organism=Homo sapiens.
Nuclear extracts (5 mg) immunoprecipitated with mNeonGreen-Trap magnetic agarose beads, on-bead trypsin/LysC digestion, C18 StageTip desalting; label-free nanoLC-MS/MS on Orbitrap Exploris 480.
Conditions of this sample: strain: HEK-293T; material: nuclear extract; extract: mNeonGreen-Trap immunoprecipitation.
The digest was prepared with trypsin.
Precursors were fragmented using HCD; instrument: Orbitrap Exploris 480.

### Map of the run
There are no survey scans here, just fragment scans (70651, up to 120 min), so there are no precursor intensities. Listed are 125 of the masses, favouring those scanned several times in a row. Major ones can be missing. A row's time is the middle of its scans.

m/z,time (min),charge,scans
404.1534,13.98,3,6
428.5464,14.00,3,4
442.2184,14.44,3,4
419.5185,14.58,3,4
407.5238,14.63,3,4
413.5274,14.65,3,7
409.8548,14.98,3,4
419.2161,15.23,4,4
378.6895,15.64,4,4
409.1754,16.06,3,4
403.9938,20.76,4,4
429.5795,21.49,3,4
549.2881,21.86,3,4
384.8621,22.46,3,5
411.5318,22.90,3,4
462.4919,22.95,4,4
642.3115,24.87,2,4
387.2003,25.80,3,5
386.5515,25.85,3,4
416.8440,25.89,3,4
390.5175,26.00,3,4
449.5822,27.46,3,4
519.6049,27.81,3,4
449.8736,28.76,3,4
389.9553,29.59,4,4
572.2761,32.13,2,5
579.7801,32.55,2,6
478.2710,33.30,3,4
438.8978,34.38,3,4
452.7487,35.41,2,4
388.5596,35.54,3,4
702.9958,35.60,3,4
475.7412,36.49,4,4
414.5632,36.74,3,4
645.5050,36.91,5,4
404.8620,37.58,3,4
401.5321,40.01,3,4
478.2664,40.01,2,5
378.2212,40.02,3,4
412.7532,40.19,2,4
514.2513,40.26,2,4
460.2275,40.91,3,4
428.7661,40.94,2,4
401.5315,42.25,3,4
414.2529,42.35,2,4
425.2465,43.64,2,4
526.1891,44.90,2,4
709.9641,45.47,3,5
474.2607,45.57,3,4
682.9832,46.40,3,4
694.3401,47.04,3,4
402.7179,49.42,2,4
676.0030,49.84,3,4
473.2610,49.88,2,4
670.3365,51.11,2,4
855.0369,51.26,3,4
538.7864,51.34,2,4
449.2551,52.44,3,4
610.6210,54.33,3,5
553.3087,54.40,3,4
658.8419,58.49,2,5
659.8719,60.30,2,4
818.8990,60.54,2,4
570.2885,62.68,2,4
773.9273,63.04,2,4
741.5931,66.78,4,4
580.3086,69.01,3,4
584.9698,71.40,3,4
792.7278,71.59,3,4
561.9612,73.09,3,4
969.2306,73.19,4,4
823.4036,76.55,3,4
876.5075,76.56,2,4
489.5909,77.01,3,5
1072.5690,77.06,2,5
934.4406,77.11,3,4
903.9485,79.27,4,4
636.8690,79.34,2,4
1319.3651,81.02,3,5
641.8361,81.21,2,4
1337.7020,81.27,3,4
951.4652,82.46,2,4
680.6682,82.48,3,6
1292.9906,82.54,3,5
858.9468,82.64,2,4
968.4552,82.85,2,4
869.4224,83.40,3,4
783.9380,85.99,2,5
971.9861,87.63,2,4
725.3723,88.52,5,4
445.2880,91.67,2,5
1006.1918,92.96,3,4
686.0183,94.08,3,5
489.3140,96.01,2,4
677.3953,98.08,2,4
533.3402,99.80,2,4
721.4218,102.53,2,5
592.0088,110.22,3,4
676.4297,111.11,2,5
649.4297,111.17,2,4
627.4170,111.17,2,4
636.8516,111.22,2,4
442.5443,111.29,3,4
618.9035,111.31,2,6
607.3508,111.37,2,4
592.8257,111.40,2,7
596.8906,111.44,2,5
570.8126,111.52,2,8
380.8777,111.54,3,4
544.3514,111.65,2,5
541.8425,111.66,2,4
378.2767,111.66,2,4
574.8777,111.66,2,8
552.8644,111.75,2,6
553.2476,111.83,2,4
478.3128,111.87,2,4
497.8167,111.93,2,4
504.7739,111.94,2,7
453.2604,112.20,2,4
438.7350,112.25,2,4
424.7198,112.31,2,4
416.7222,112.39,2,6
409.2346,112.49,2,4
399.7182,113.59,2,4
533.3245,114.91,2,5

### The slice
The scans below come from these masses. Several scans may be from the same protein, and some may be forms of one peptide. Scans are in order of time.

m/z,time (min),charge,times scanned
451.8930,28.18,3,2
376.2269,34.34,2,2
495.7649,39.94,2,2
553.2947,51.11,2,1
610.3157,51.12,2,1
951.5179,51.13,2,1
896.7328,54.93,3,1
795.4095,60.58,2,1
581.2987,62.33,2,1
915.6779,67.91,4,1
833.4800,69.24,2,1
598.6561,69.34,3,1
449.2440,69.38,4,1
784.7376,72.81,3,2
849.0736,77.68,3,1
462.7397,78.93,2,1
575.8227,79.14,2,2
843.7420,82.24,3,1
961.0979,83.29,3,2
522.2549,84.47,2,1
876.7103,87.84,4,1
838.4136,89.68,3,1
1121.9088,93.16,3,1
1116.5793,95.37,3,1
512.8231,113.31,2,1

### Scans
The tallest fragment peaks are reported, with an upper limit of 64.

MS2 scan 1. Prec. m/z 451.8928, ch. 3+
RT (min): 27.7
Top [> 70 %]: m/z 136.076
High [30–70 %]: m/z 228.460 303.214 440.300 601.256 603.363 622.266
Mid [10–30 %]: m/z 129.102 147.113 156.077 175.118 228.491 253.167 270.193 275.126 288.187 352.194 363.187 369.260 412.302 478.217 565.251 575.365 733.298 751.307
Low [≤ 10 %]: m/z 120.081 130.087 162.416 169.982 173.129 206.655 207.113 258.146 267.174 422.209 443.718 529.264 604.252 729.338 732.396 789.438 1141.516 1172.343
Call: LRVAYEGSDSEK 99%
From: Endonuclease III-like protein 1 (NTHL1, P78549)
Peak labels:
Y immonium	136.076
b4+	440.300
y6+	622.266
b5+	603.363
a5+	575.365
y1-H2O+	129.102
y1+	147.113
y3+	363.187
y7-H2O+	733.298
b2-NH3+	253.167
a4+	412.302
y7+	751.307
b3+	369.260
b2+	270.193
y4+	478.217
y5+	565.251
y1-NH3+	130.087
y2-H2O+	258.146
b6+	732.396
y6-H2O+	604.252
b7+	789.438

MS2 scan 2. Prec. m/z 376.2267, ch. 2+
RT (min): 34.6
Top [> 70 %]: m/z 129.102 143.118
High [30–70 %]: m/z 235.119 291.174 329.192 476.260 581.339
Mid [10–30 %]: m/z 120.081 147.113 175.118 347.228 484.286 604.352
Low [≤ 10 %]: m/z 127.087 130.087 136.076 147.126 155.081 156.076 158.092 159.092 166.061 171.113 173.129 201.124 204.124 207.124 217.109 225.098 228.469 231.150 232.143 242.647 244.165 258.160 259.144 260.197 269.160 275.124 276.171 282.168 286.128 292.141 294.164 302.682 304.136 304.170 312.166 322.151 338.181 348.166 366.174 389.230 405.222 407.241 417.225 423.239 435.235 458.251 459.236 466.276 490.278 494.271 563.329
Call: GLPHSIK 98%
From: RNA-binding protein 39 (RBM39, Q14498)
Peak labels:
y1-H2O+	129.102
a2+	143.118
y5++	291.174
y5+	581.339
int PH	235.119
y4+	484.286
y3+	347.228
y1+	147.113
b2+	171.113
int PHS	322.151
y1-NH3+	130.087
y4++	242.647
y5-H2O++	282.168
y5-H2O+	563.329
y4-H2O+	466.276
int LPHS	435.235
int PH-CO	207.124
int HS	225.098
int SI-CO	173.129
int HSI	338.181
y2+	260.197
b4+	405.222
int SI	201.124

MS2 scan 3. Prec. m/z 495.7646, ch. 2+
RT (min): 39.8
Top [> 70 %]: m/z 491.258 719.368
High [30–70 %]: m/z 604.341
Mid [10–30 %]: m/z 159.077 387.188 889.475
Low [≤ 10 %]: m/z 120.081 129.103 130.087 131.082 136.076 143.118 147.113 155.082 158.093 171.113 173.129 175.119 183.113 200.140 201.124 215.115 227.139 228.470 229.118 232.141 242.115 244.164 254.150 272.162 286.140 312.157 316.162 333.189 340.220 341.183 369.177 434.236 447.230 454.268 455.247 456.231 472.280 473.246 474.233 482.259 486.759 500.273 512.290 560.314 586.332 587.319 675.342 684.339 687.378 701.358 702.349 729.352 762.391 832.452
Call: TGIDLGTTGR 99%
From: RNA-binding protein 39 (RBM39, Q14498)
Peak labels:
y7+	719.368
y5+	491.258
y6+	604.341
b2+	159.077
b4+	387.188
y9+	889.475
int ID	229.118
y8+	832.452
int GI-CO	143.118
a2+	131.082
y4+	434.236
int GID	286.140
y1+	175.119
b3+	272.162
b4-H2O+	369.177
int ID-CO	201.124
y7-H2O+	701.358
int GI	171.113
y3+	333.189
y3-NH3+	316.162
y7-NH3+	702.349
y5-H2O+	473.246
b3-H2O+	254.150
a5+	472.280
y1-NH3+	158.093
y6-H2O+	586.332
y5-NH3+	474.233
p-H2O++	486.759
y2+	232.141
y2-NH3+	215.115
y6-NH3+	587.319
a3+	244.164
b5+	500.273
b5-H2O+	482.259

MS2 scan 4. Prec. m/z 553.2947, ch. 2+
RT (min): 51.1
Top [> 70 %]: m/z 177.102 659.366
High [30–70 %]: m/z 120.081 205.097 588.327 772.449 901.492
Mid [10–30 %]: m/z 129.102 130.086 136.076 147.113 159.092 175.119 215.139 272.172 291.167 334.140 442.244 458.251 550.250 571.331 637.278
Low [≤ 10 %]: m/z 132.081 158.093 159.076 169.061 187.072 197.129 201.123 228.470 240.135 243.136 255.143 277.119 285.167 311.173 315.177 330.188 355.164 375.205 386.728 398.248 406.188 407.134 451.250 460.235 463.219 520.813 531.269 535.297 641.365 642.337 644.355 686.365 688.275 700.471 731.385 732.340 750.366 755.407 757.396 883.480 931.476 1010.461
Call: GFELAGRPMK 99%
From: RNA-binding protein 39 (RBM39, Q14498)
Peak labels:
a2+	177.102
y6+	659.366
b2+	205.097
y7+	772.449
F immonium	120.081
y8+	901.492
y5+	588.327
b3+	334.140
y1-H2O+	129.102
y1+	147.113
y8-H2O++	442.244
y1-NH3+	130.086
int EL-CO	215.139
y3+	375.205
y8-H2O+	883.480
y6-NH3+	642.337
y7++	386.728
y8++	451.250
int AGR	285.167
int FE	277.119
b7+	731.385
int EL	243.136
int LAGR	398.248
y6++	330.188

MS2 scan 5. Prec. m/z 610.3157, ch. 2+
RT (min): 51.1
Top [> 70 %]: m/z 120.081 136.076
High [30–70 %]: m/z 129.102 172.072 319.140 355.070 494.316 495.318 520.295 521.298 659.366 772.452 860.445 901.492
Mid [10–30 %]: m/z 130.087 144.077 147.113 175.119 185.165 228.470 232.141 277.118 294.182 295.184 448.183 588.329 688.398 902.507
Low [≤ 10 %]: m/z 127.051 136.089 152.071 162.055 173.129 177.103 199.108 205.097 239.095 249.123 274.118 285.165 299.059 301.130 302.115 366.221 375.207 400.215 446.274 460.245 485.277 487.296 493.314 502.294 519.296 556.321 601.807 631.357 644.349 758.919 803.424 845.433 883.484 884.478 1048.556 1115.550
Against scan 4, the neutral mass is about 114.04 Da heavier. The peaks in common include scan 4's y1+, y3+, y5+, y6+, y7+ and y8+. Shifted by that mass: scan 4's b2+ to 319.140 (b3+ here), b3+ to 448.183 (b4+ here), b7+ to 845.433 (b8+ here).
Call: NGFELAGRPMK 99%
From: RNA-binding protein 39 (RBM39, Q14498)
Peak labels:
F immonium	120.081
y6+	659.366
y8+	901.492
y7+	772.452
b3+	319.140
b2+	172.072
y1-H2O+	129.102
y5+	588.329
y1+	147.113
int FE	277.118
b4+	448.183
y1-NH3+	130.087
a2+	144.077
int GF-CO	177.103
b3-NH3+	302.115
y8-H2O+	883.484
y3+	375.207
y9+	1048.556
p-NH3++	601.807
int GF	205.097
int AGR	285.165
b8+	845.433
b3-H2O+	301.130
int FE-CO	249.123

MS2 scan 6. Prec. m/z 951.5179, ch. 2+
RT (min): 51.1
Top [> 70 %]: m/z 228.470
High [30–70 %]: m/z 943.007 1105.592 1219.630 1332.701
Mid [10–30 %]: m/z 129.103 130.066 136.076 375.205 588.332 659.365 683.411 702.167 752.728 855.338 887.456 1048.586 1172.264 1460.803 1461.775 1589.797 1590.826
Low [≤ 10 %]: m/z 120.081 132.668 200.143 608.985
Relative to scan 5, the neutral mass is about 682.40 Da heavier. Recurring here: scan 5's y3+, y5+ and y6+.
Call: KALEQLNGFELAGRPMK 99%
From: RNA-binding protein 39 (RBM39, Q14498)
Peak labels:
y11+	1219.630
y12+	1332.701
p-NH3++	943.007
y10+	1105.592
y1-H2O+	129.103
y14+	1589.797
y16++	887.456
y6+	659.365
y5+	588.332
y3+	375.205
b6+	683.411
F immonium	120.081
b2+	200.143

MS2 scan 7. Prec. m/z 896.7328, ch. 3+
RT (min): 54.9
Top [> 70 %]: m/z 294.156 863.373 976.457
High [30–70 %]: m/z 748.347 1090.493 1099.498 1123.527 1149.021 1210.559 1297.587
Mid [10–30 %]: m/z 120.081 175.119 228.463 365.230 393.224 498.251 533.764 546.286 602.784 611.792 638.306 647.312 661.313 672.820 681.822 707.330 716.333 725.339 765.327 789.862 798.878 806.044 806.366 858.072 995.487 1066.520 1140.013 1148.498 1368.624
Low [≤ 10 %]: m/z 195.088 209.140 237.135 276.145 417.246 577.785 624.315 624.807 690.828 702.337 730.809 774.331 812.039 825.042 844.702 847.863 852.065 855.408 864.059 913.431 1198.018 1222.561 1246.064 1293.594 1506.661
Call: VGHVTERTDASS[Phospho]ASSFLDSDELER 60%; or VGHVTERTDAS[Phospho]SASSFLDSDELER 35%
From: RNA-binding protein 39 (RBM39, Q14498)
Peak labels (top candidate):
y7+	863.373
y8+	976.457
b3+	294.156
y6+	748.347
y9+	1123.527
y10+	1210.559
y21-H3PO4++	1149.021
y20-H3PO4++	1099.498
y11+	1297.587
b13-H3PO4++	647.312
y4+	546.286
b12-H3PO4++	611.792
y1+	175.119
F immonium	120.081
b10+	1066.520
b4+	393.224
b10++	533.764
b9++	498.251
y12+	1368.624
y5+	661.313
b9+	995.487
a4+	365.230
y3+	417.246
int GH	195.088
int HV	237.135
int HV-CO	209.140
b3-H2O+	276.145
b14-H2O++	730.809
b16-H2O++	847.863
b15-H2O++	774.331
y23-H3PO4++	1246.064
y22+++	844.702
y21++	1198.018
b14-H3PO4++	690.828

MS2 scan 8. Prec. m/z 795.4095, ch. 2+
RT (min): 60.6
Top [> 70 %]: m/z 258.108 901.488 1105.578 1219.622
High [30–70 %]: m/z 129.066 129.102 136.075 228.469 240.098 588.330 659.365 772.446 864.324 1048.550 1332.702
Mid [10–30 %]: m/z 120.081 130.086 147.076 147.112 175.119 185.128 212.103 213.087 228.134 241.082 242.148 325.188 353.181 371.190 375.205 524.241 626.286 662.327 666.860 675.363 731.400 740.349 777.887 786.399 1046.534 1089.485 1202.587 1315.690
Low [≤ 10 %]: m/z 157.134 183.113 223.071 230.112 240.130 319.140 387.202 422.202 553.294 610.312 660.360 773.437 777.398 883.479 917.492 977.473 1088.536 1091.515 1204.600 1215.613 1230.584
Compared with scan 6, the neutral mass is about 312.22 Da lighter. Recurring here: that scan's y3+, y5+, y6+, y10+, y11+ and y12+. Moved by the same mass: that scan's b6+ to 371.190 (b3+ here).
Call: EQLNGFELAGRPMK 99%
From: RNA-binding protein 39 (RBM39, Q14498)
Peak labels:
y11+	1219.622
b2+	258.108
y10+	1105.578
y8+	901.488
y12+	1332.702
b2-H2O+	240.098
y7+	772.446
y6+	659.365
y5+	588.330
y1-H2O+	129.102
y9+	1048.550
int AG	129.066
p-H2O++	786.399
y11-NH3+	1202.587
b3-H2O+	353.181
b5-H2O+	524.241
y1+	147.112
F immonium	120.081
y3+	375.205
y12++	666.860
y12-NH3+	1315.690
b2-NH3+	241.082
int LN	228.134
int LA	185.128
int QL	242.148
y1-NH3+	130.086
b3+	371.190
y8-H2O+	883.479
y11++	610.312
int LA-CO	157.134
y10++	553.294
b11+	1215.613
a2+	230.112
int NGF	319.140

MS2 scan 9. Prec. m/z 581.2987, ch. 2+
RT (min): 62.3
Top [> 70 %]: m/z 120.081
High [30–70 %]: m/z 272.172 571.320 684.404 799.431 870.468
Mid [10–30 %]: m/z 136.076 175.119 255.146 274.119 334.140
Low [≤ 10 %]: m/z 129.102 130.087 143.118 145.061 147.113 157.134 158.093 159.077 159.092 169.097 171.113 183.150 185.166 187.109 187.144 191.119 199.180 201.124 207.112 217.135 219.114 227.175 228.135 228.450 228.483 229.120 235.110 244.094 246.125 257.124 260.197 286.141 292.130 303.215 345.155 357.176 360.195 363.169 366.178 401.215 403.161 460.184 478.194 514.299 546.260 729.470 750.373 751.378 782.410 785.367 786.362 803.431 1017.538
Call: GSFADLGLEPR 99%
From: Probable ATP-dependent RNA helicase DDX28 (DDX28, Q9NUL7)
Peak labels:
F immonium	120.081
y5+	571.320
y7+	799.431
y2+	272.172
y6+	684.404
y8+	870.468
b3-H2O+	274.119
y2-NH3+	255.146
y1+	175.119
int FAD	334.140
b3+	292.130
y4+	514.299
y3+	401.215
int FA-CO	191.119
int FA	219.114
y9+	1017.538
int DL-CO	201.124
int SF-CO	207.112
int LG	171.113
b4+	363.169
b2+	145.061
b5-H2O+	460.184
int SF	235.110
b5+	478.194
int DL	229.120
int LG-CO	143.118
y7-NH3+	782.410
int DLG	286.141
y1-NH3+	158.093
int ADLG	357.176
b4-H2O+	345.155

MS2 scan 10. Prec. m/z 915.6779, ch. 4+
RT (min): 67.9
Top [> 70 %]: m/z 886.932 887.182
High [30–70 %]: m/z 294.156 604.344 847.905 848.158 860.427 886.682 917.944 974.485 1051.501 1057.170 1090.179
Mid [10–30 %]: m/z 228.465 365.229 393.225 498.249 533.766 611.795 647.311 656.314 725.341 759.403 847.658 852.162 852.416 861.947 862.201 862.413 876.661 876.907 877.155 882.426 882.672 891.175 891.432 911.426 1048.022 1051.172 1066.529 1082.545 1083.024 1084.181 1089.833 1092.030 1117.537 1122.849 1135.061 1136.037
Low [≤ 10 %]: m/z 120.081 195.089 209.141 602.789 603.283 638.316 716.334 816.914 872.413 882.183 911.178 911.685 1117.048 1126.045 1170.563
Call: VGHVTERTDASS[Phospho]ASSFLDSDELERTGIDLGTTGR 35%; or VGHVTERTDAS[Phospho]SASSFLDSDELERTGIDLGTTGR 25%; or VGHVTERTDASSASS[Phospho]FLDSDELERTGIDLGTTGR 15%; or VGHVTERTDASSAS[Phospho]SFLDSDELERTGIDLGTTGR 10%
From: RNA-binding protein 39 (RBM39, Q14498)
Peak labels (top candidate):
y17++	917.944
b3+	294.156
y18++	974.485
y16++	860.427
y6+	604.344
b13-H3PO4++	647.311
y19++	1048.022
y14++	759.403
p-H3PO4++++ M+1	891.432
y30+++	1089.833
b4+	393.225
p-H3PO4++++	891.175
b12-H3PO4++	611.795
b9++	498.249
y21++	1135.061
b10++	533.766
y31+++	1122.849
y20-NH3++	1083.024
b10+	1066.529
p-NH3++++	911.426
a4+	365.229
p-NH3++++ M+1	911.685
F immonium	120.081
int GH	195.089
y21-H2O++	1126.045
y15++	816.914
p-H2O++++	911.178
y22++	1170.563

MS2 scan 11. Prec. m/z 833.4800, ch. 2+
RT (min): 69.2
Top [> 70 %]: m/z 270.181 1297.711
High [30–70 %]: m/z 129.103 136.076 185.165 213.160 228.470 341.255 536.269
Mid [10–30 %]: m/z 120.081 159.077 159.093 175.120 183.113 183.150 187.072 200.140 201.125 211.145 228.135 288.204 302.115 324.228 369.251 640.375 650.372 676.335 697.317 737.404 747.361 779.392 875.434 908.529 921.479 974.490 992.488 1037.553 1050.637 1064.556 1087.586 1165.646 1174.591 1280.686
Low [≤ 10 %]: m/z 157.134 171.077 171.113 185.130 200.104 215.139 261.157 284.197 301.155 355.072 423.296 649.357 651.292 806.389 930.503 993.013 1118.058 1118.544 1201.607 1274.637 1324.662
Call: VLGVPIIVQASQAEKN 99%
From: RNA-binding protein 39 (RBM39, Q14498)
Peak labels:
b3+	270.181
y12+	1297.711
a2+	185.165
b2+	213.160
a4+	341.255
y9+	974.490
y10+	1087.586
int PII	324.228
y6+	676.335
y8+	875.434
y12-NH3+	1280.686
b4+	369.251
y7+	747.361
y12++	649.357
y2+	261.157
int VPII	423.296

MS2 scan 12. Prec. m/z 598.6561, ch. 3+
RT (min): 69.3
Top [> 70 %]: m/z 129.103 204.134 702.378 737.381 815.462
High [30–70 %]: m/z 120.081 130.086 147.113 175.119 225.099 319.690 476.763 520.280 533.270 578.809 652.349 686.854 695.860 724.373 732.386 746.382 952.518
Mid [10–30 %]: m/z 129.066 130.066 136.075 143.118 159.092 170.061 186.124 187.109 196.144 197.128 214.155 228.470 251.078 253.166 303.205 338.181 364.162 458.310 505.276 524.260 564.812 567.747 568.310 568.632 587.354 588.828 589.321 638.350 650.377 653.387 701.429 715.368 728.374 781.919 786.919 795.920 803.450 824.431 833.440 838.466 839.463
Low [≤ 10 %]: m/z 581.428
Call: IRPRDLEEFFSTVGK 99%
From: RNA-binding protein 39 (RBM39, Q14498)
Peak labels:
y2+	204.134
b12-H2O++	737.381
y1-H2O+	129.103
b12++	746.382
F immonium	120.081
y1+	147.113
b3-H2O++	175.119
b11-H2O++	686.854
b10++	652.349
b11++	695.860
y1-NH3+	130.086
b9++	578.809
b5++	319.690
y6+	638.350
y2-H2O+	186.124
b8++	505.276
b14++	824.431
b13++	795.920
b2-NH3+	253.166
y3+	303.205
b13-H2O++	786.919
y2-NH3+	187.109

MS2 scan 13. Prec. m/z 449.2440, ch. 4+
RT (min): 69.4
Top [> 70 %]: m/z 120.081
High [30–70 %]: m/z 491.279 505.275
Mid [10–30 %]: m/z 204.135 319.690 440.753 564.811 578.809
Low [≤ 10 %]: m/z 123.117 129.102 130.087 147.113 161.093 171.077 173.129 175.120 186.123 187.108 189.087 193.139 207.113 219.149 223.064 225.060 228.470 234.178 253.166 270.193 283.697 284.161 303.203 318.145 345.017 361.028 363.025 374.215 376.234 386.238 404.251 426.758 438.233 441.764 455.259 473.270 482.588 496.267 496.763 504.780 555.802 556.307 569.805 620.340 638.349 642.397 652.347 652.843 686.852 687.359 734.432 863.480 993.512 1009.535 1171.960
Same neutral mass as scan 12, at another charge and at about the same time. The peaks in common include that scan's b5++, b8++, b9++, b10++, y1+, y2+, y3+ and y6+.
Call: IRPRDLEEFFSTVGK 99%
From: RNA-binding protein 39 (RBM39, Q14498)
Peak labels:
F immonium	120.081
b8++	505.275
y5+	491.279
b9++	578.809
y2+	204.135
b7++	440.753
b5++	319.690
y3+	303.203
y6+	638.349
y1-H2O+	129.102
y4+	404.251
y1+	147.113
y2-H2O+	186.123
b2-NH3+	253.166
b10++ M+1	652.843
y1-NH3+	130.087
b10++	652.347
b6++	376.234
b11-H2O++ M+1	687.359
int ST-CO	161.093
int ST	189.087
y6-H2O+	620.340
y2-NH3+	187.108
b11-H2O++	686.852
b8-H2O++	496.267
b7-NH3+	863.480
b4+++	175.120
b8+	1009.535
int ST-H2O	171.077
b2+	270.193
b6-NH3+	734.432
b8-NH3++	496.763
y5-H2O+	473.270
b9-H2O++	569.805
y4-H2O+	386.238

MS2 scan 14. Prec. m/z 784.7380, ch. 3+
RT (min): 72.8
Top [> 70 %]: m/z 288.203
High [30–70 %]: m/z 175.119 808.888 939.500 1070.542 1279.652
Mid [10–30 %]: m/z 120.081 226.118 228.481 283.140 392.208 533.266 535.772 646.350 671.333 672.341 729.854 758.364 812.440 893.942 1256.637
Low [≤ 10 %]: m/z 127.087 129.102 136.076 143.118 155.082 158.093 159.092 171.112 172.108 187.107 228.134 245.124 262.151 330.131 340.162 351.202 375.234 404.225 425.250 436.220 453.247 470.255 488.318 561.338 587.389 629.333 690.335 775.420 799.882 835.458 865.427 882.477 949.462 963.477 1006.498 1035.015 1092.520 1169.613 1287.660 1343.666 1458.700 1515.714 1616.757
Call: no confident match

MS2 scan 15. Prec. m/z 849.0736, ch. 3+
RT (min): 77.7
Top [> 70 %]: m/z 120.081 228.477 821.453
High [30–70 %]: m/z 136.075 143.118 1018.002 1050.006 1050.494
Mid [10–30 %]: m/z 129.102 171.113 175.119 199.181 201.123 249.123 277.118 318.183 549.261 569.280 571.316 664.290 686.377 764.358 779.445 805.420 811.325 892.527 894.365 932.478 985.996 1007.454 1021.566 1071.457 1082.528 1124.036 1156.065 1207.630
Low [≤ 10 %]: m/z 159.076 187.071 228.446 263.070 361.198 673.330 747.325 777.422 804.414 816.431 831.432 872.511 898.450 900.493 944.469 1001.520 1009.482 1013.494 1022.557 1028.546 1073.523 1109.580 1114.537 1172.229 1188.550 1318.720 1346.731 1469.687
Call: GIFEPFGRIESIQLM[Oxidation]M[Oxidation]DSETGR 90%
From: RNA-binding protein 39 (RBM39, Q14498)
Peak labels:
F immonium	120.081
y18-CH4SO++	1018.002
y18++	1050.006
a2+	143.118
y1+	175.119
b2+	171.113
y5+	549.261
y9-CH4SO+	1007.454
y7+	811.325
b3+	318.183
y19-CH4SO++	1082.528
y8-CH4SO+	894.365
y9+	1071.457
y6+	664.290
b16-H2O++	932.478
y7-CH4SO+	747.325
b12+	1346.731
b6-H2O+	673.330
int FGR	361.198
y19++	1114.537
a12+	1318.720

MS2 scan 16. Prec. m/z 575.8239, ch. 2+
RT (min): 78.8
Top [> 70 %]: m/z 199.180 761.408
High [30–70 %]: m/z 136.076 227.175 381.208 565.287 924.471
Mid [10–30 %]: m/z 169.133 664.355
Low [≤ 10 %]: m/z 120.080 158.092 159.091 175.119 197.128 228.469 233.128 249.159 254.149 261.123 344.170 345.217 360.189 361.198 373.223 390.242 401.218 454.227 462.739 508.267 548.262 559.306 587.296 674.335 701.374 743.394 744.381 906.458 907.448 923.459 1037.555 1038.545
Call: LIYPVGFWR 99%
From: Endonuclease III-like protein 1 (NTHL1, P78549)
Peak labels:
y6+	761.408
a2+	199.180
y7+	924.471
Y immonium	136.076
b2+	227.175
y4+	565.287
y6++	381.208
y5+	664.355
int PV-CO	169.133
y1+	175.119
int PV	197.128
int YP	261.123
y6-NH3+	744.381
int YP-CO	233.128
y7++	462.739
y7-NH3+	907.448
y8+	1037.555
y2-NH3+	344.170
W immonium	159.091
int PVGF	401.218
y3+	508.267
y2+	361.198
int PVG	254.149
y4-NH3+	548.262
F immonium	120.080
int PVGFW	587.296
y7-NH3++	454.227
int YPV	360.189
y1-NH3+	158.092
b3+	390.242

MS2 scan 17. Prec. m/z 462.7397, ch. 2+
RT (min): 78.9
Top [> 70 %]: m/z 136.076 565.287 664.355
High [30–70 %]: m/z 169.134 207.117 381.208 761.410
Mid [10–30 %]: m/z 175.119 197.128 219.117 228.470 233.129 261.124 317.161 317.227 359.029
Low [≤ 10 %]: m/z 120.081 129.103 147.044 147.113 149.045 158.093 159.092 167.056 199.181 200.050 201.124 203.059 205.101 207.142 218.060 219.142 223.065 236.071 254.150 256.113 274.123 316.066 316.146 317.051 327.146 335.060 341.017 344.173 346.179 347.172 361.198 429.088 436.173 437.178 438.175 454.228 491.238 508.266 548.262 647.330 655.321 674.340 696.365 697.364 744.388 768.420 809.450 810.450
Relative to scan 16, this peptide measures about 226.17 Da lighter. Recurring here: scan 16's y1+, y2+, y3+, y4+, y5+, y6+ and y6++.
Call: YPVGFWR 99%
From: Endonuclease III-like protein 1 (NTHL1, P78549)
Peak labels:
y4+	565.287
y5+	664.355
Y immonium	136.076
int PV-CO	169.134
y6+	761.410
y6++	381.208
a2+	233.129
y1+	175.119
int PV	197.128
b2+	261.124
y2-NH3+	344.173
W immonium	159.092
y3+	508.266
y6-NH3+	744.388
y2+	361.198
F immonium	120.081
y5-NH3+	647.330
int PVG	254.150
y1-NH3+	158.093
y3-NH3+	491.238
y4-NH3+	548.262
p-NH3++	454.228

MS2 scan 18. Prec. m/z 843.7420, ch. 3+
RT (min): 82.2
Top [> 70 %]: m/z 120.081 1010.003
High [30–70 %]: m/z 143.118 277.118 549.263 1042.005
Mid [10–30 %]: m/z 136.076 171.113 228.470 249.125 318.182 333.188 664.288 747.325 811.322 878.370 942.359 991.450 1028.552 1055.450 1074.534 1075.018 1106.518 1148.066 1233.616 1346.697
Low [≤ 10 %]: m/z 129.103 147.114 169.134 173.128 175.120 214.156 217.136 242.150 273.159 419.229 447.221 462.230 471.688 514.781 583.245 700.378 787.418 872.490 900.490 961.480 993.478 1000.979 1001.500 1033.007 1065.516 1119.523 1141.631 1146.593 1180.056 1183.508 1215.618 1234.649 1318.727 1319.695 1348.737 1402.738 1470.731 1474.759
Relative to scan 15, the neutral mass is about 15.99 Da lighter. Recurring here: that scan's b2+, b3+, y1+, y5+, y6+ and y7+. Shifted by that mass, divided by the ion's charge: scan 15's y9+ to 1055.450, y18++ to 1042.005, y19++ to 1106.518.
Call: GIFEPFGRIESIQLMM[Oxidation]DSETGR 95%
From: RNA-binding protein 39 (RBM39, Q14498)
Peak labels:
F immonium	120.081
y18-CH4SO++	1010.003
y18++	1042.005
a2+	143.118
y5+	549.263
int FE	277.118
b3+	318.182
y8-CH4SO+	878.370
y8+	942.359
y7+	811.322
y6+	664.288
y9+	1055.450
b2+	171.113
y7-CH4SO+	747.325
int FE-CO	249.125
y9-CH4SO+	991.450
b11+	1233.616
y3+	333.188
b12+	1346.697
y19++	1106.518
y10+	1183.508
a4+	419.229
y17++	993.478
b13+	1474.759
y1+	175.120
y18-H2O++	1033.007
b11-H2O+	1215.618
y20++	1180.056
int PFGRIE	700.378
int IQ	242.150
y10-H2O++	583.245
y4+	462.230
b4+	447.221
b10+	1146.593
int IQ-CO	214.156
y8++	471.688
y17-CH4SO++	961.480

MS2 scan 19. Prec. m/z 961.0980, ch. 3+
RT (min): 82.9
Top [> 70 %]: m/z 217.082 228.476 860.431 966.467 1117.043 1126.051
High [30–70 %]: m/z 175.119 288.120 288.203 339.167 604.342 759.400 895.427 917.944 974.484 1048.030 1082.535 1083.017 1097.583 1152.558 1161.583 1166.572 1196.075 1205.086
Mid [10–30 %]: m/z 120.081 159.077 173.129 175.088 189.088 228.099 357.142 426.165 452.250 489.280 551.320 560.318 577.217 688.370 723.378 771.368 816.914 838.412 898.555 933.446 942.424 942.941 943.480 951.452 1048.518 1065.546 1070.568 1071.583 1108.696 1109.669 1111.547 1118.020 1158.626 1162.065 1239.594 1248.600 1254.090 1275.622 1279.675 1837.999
Call: TDASSASS[Phospho]FLDSDELERTGIDLGTTGR 90%; or TDASSAS[Phospho]SFLDSDELERTGIDLGTTGR 5%
From: RNA-binding protein 39 (RBM39, Q14498)
Peak labels (top candidate):
b2+	217.082
y21-H3PO4++	1126.051
y16++	860.431
y17++	917.944
y20-H3PO4++	1082.535
y6+	604.342
y18++	974.484
y1+	175.119
y23-H3PO4++	1205.086
y19++	1048.030
y14++	759.400
b3+	288.120
b4-H2O+	357.142
y24-H3PO4++	1248.600
y15++	816.914
F immonium	120.081
a2+	189.088

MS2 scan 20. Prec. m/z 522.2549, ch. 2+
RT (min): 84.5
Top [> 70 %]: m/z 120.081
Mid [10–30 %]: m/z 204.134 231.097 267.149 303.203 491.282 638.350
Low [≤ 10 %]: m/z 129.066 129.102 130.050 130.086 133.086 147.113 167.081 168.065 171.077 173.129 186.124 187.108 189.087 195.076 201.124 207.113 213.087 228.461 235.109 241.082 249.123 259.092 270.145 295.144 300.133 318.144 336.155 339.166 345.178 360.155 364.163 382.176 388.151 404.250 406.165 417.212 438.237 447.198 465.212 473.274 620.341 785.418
Compared with scan 12, this peptide measures about 750.45 Da lighter. Recurring here: scan 12's y1+, y2+, y3+ and y6+.
Call: EEFFSTVGK 99%
From: RNA-binding protein 39 (RBM39, Q14498)
Peak labels:
F immonium	120.081
y2+	204.134
y5+	491.282
y6+	638.350
a2+	231.097
y3+	303.203
int FF-CO	267.149
b2-H2O+	241.082
y7+	785.418
b2+	259.092
y4+	404.250
y1-H2O+	129.102
int FST-H2O	318.144
y1+	147.113
b3-H2O+	388.151
y2-H2O+	186.124
int FF	295.144
y6-H2O+	620.341
y1-NH3+	130.086
y5-H2O+	473.274
int FST	336.155
int FS	235.109
y2-NH3+	187.108
int TV-CO	173.129
int ST-H2O	171.077
int ST	189.087
int TV	201.124
int FFS	382.176
b3+	406.165
int FS-CO	207.113
int STVG	345.178
int FFS-H2O	364.163

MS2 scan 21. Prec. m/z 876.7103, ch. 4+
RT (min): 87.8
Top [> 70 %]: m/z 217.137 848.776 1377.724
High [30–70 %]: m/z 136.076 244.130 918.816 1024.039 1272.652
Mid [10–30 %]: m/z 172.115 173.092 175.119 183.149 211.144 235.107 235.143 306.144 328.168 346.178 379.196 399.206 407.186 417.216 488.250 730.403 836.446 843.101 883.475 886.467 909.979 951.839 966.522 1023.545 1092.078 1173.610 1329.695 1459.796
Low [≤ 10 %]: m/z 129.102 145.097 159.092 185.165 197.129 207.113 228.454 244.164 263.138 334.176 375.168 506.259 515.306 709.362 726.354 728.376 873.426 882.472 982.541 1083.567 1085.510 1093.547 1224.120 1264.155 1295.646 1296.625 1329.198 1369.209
Call: MITAAYVPLPTYHNLFPDSMTATQLLVPSRR 99%
From: RNA-binding protein 39 (RBM39, Q14498)
Peak labels:
a2+	217.137
y22+++	848.776
y24++	1377.724
y22++	1272.652
y24+++	918.816
int TAA	244.130
y18++ M+1	1024.039
Y immonium	136.076
y19++	1092.078
int PL-CO	183.149
y15++	836.446
y18++	1023.545
y16++	909.979
b3+	346.178
y17++	966.522
int AY	235.107
y13++	730.403
y25+++	951.839
int TA	173.092
b5+	488.250
int AAY	306.144
b4-H2O+	399.206
int YV-CO	235.143
int PL	211.144
b3-H2O+	328.168
y23++ M+1	1329.695
y13+	1459.796
y1+	175.119
y20++	1173.610
y23+++	886.467
b4+	417.216
int AY-CO	207.113
y24-NH3++	1369.209
y19+++	728.376
int YV	263.138
int TA-CO	145.097
y21++	1224.120
int VP	197.129
y4+	515.306
int PTYHNL	726.354
int PLPTYH	709.362
y23++	1329.198
int AYV	334.176
y22-NH3++	1264.155
y19-NH3++	1083.567

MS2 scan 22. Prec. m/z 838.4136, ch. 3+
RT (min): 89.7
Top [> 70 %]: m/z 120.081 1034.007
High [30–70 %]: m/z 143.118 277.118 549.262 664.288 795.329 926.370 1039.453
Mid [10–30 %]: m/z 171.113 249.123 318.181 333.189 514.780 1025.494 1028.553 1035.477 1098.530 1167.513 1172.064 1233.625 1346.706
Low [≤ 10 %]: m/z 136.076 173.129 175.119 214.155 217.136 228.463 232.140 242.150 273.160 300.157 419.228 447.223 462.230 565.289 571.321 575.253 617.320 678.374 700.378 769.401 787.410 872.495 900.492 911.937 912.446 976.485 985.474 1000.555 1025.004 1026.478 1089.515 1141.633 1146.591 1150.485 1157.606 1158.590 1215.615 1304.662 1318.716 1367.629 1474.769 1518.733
Compared with scan 18, this peptide measures about 15.99 Da lighter. Shared peaks include scan 18's b11+, b12+, b13+, y1+, y3+, y4+, y5+ and y6+. Shifted by that mass, divided by the ion's charge: scan 18's y7+ to 795.329, y8+ to 926.370, y9+ to 1039.453, y10+ to 1167.513, y17++ to 985.474.
Call: GIFEPFGRIESIQLMMDSETGR 99%
From: RNA-binding protein 39 (RBM39, Q14498)
Peak labels:
y18++	1034.007
F immonium	120.081
y8+	926.370
y7+	795.329
y5+	549.262
a2+	143.118
y9+	1039.453
int FE	277.118
y6+	664.288
b3+	318.181
y20++	1172.064
b2+	171.113
y19++	1098.530
y10+	1167.513
y18-NH3++	1025.494
int FE-CO	249.123
b11+	1233.625
b12+	1346.706
y3+	333.189
b13+	1474.769
b10+	1146.591
int PFGRIE	700.378
a12+	1318.716
a4+	419.228
y1+	175.119
b4+	447.223
y18-H2O++	1025.004
y19-H2O++	1089.515
y17++	985.474
b11-H2O+	1215.615
y10-NH3+	1150.485
int IQ	242.150
y10-H2O++	575.253
y12+	1367.629
b10-NH3++	565.289
y16++ M+1	912.446
y4+	462.230
y2+	232.140
b11++	617.320
int IQ-CO	214.155
y16++	911.937

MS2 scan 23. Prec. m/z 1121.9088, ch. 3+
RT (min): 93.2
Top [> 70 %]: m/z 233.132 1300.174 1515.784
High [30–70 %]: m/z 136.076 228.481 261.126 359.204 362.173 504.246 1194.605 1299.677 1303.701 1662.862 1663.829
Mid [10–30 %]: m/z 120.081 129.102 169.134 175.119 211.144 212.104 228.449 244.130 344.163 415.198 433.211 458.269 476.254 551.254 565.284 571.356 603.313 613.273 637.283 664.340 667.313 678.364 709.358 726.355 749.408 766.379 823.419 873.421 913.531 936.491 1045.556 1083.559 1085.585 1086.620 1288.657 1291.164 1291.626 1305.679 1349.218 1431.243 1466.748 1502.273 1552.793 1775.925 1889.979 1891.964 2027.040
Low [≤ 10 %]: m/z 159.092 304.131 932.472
Call: M[Oxidation]ITAAYVPLPTYHNLFPDSMTATQLLVPSR 99%
From: RNA-binding protein 39 (RBM39, Q14498)
Peak labels:
y23++ M+1	1300.174
y14+	1515.784
a2+	233.132
y3+	359.204
b2+	261.126
y23++	1299.677
y15+	1662.862
b3+	362.173
y21++	1194.605
y12+	1303.701
b5+	504.246
Y immonium	136.076
b4-H2O+	415.198
b3-H2O+	344.163
y17-H2O++	936.491
y1+	175.119
b4+	433.211
b6+	667.313
y24++	1349.218
y4+	458.269
y16+	1775.925
int PTYHNL	726.355
y17+	1889.979
y23-NH3++	1291.164
int PTYHN	613.273
a5+	476.254
F immonium	120.081
int TAA	244.130
y18+	2027.040
b7+	766.379
b6-CH4SO+	603.313
y5+	571.356
y15-NH3++	823.419
int PL	211.144
int MTA	304.131

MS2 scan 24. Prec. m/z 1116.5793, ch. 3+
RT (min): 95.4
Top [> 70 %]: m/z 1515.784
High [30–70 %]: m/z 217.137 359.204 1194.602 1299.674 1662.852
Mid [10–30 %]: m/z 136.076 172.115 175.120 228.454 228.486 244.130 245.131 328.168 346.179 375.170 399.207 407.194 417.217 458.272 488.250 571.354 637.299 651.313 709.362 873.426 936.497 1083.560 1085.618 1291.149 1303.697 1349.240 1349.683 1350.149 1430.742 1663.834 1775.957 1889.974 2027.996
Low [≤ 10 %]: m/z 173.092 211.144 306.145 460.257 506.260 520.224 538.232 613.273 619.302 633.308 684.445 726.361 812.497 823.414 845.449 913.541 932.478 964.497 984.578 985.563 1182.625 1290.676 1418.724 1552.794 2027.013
Compared with scan 23, the neutral mass is about 15.99 Da lighter. Shared peaks include scan 23's y12+, y14+, y15+, y16+, y17+, y18+, y21++ and y23++. Shifted by that mass: that scan's b2+ to 245.131, b3+ to 346.179, b4+ to 417.217, b5+ to 488.250, b6+ to 651.313.
Call: MITAAYVPLPTYHNLFPDSMTATQLLVPSR 99%
From: RNA-binding protein 39 (RBM39, Q14498)
Peak labels:
y14+	1515.784
y23++	1299.674
y3+	359.204
a2+	217.137
y21++	1194.602
y15+	1662.852
b5+	488.250
y12+	1303.697
b2+	245.131
int TAA	244.130
y4+	458.272
y17+	1889.974
int PLPTYH	709.362
b3+	346.179
Y immonium	136.076
y10+	1085.618
b6+	651.313
y17-H2O++	936.497
b3-H2O+	328.168
y16+	1775.957
b4-H2O+	399.207
int TAAY	407.194
b18-NH3+	2027.996
y23-NH3++	1291.149
b4+	417.217
y25++	1430.742
y5+	571.354
y1+	175.120
b6-H2O+	633.308
int TA	173.092
int AAY	306.145
int PTYHN	613.273
y18+	2027.013
y15-NH3++	823.414
a5+	460.257
y8+	913.541
y9+	984.578
y23-H2O++	1290.676
y6+	684.445
y13+	1418.724
int PL	211.144
y7+	812.497

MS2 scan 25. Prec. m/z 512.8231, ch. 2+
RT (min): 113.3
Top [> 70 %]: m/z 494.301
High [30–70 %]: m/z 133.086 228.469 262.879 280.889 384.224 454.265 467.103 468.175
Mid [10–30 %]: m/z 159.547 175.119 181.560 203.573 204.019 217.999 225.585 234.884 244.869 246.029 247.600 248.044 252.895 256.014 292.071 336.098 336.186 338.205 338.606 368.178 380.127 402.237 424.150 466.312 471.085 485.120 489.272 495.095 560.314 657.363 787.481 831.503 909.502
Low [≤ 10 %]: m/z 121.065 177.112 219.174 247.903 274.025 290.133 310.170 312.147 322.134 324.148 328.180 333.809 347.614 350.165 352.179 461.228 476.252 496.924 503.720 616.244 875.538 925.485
Call: no peptide assigned

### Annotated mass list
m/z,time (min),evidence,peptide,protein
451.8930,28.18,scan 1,LRVAYEGSDSEK,NTHL1
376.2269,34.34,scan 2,GLPHSIK,RBM39
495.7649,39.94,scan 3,TGIDLGTTGR,RBM39
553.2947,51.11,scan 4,GFELAGRPMK,RBM39
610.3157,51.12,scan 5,NGFELAGRPMK,RBM39
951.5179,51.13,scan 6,KALEQLNGFELAGRPMK,RBM39
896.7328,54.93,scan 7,VGHVTERTDASS[Phospho]ASSFLDSDELER (site uncertain),RBM39
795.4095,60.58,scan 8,EQLNGFELAGRPMK,RBM39
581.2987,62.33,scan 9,GSFADLGLEPR,DDX28
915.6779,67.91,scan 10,VGHVTERTDASS[Phospho]ASSFLDSDELERTGIDLGTTGR (site uncertain),RBM39
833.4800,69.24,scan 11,VLGVPIIVQASQAEKN,RBM39
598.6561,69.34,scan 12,IRPRDLEEFFSTVGK,RBM39
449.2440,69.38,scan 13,IRPRDLEEFFSTVGK,RBM39
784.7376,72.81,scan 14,unlabelled,-
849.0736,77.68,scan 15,GIFEPFGRIESIQLM[Oxidation]M[Oxidation]DSETGR,RBM39
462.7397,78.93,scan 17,YPVGFWR,NTHL1
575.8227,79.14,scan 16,LIYPVGFWR,NTHL1
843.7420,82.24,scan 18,GIFEPFGRIESIQLMM[Oxidation]DSETGR,RBM39
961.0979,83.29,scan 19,TDASSASS[Phospho]FLDSDELERTGIDLGTTGR (site uncertain),RBM39
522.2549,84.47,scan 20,EEFFSTVGK,RBM39
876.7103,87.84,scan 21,MITAAYVPLPTYHNLFPDSMTATQLLVPSRR,RBM39
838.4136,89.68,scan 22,GIFEPFGRIESIQLMMDSETGR,RBM39
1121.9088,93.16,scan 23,M[Oxidation]ITAAYVPLPTYHNLFPDSMTATQLLVPSR,RBM39
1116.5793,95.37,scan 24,MITAAYVPLPTYHNLFPDSMTATQLLVPSR,RBM39
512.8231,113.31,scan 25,unlabelled,-

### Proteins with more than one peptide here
- Scans 1, 16 and 17: 3 peptides of Endonuclease III-like protein 1 (NTHL1, P78549). These scans cover residues 56-67 and 167-175 of its 304 residues.
- Scans 2, 3, 4, 5, 6, 7, 8, 10, 11, 12, 13, 15, 18, 19, 20, 21, 22, 23 and 24: 15 peptides of RNA-binding protein 39 (RBM39, Q14498). These scans cover residues 113-119, 164-178, 218-233, 268-289, 306-356 and 500-530 of its 530 residues.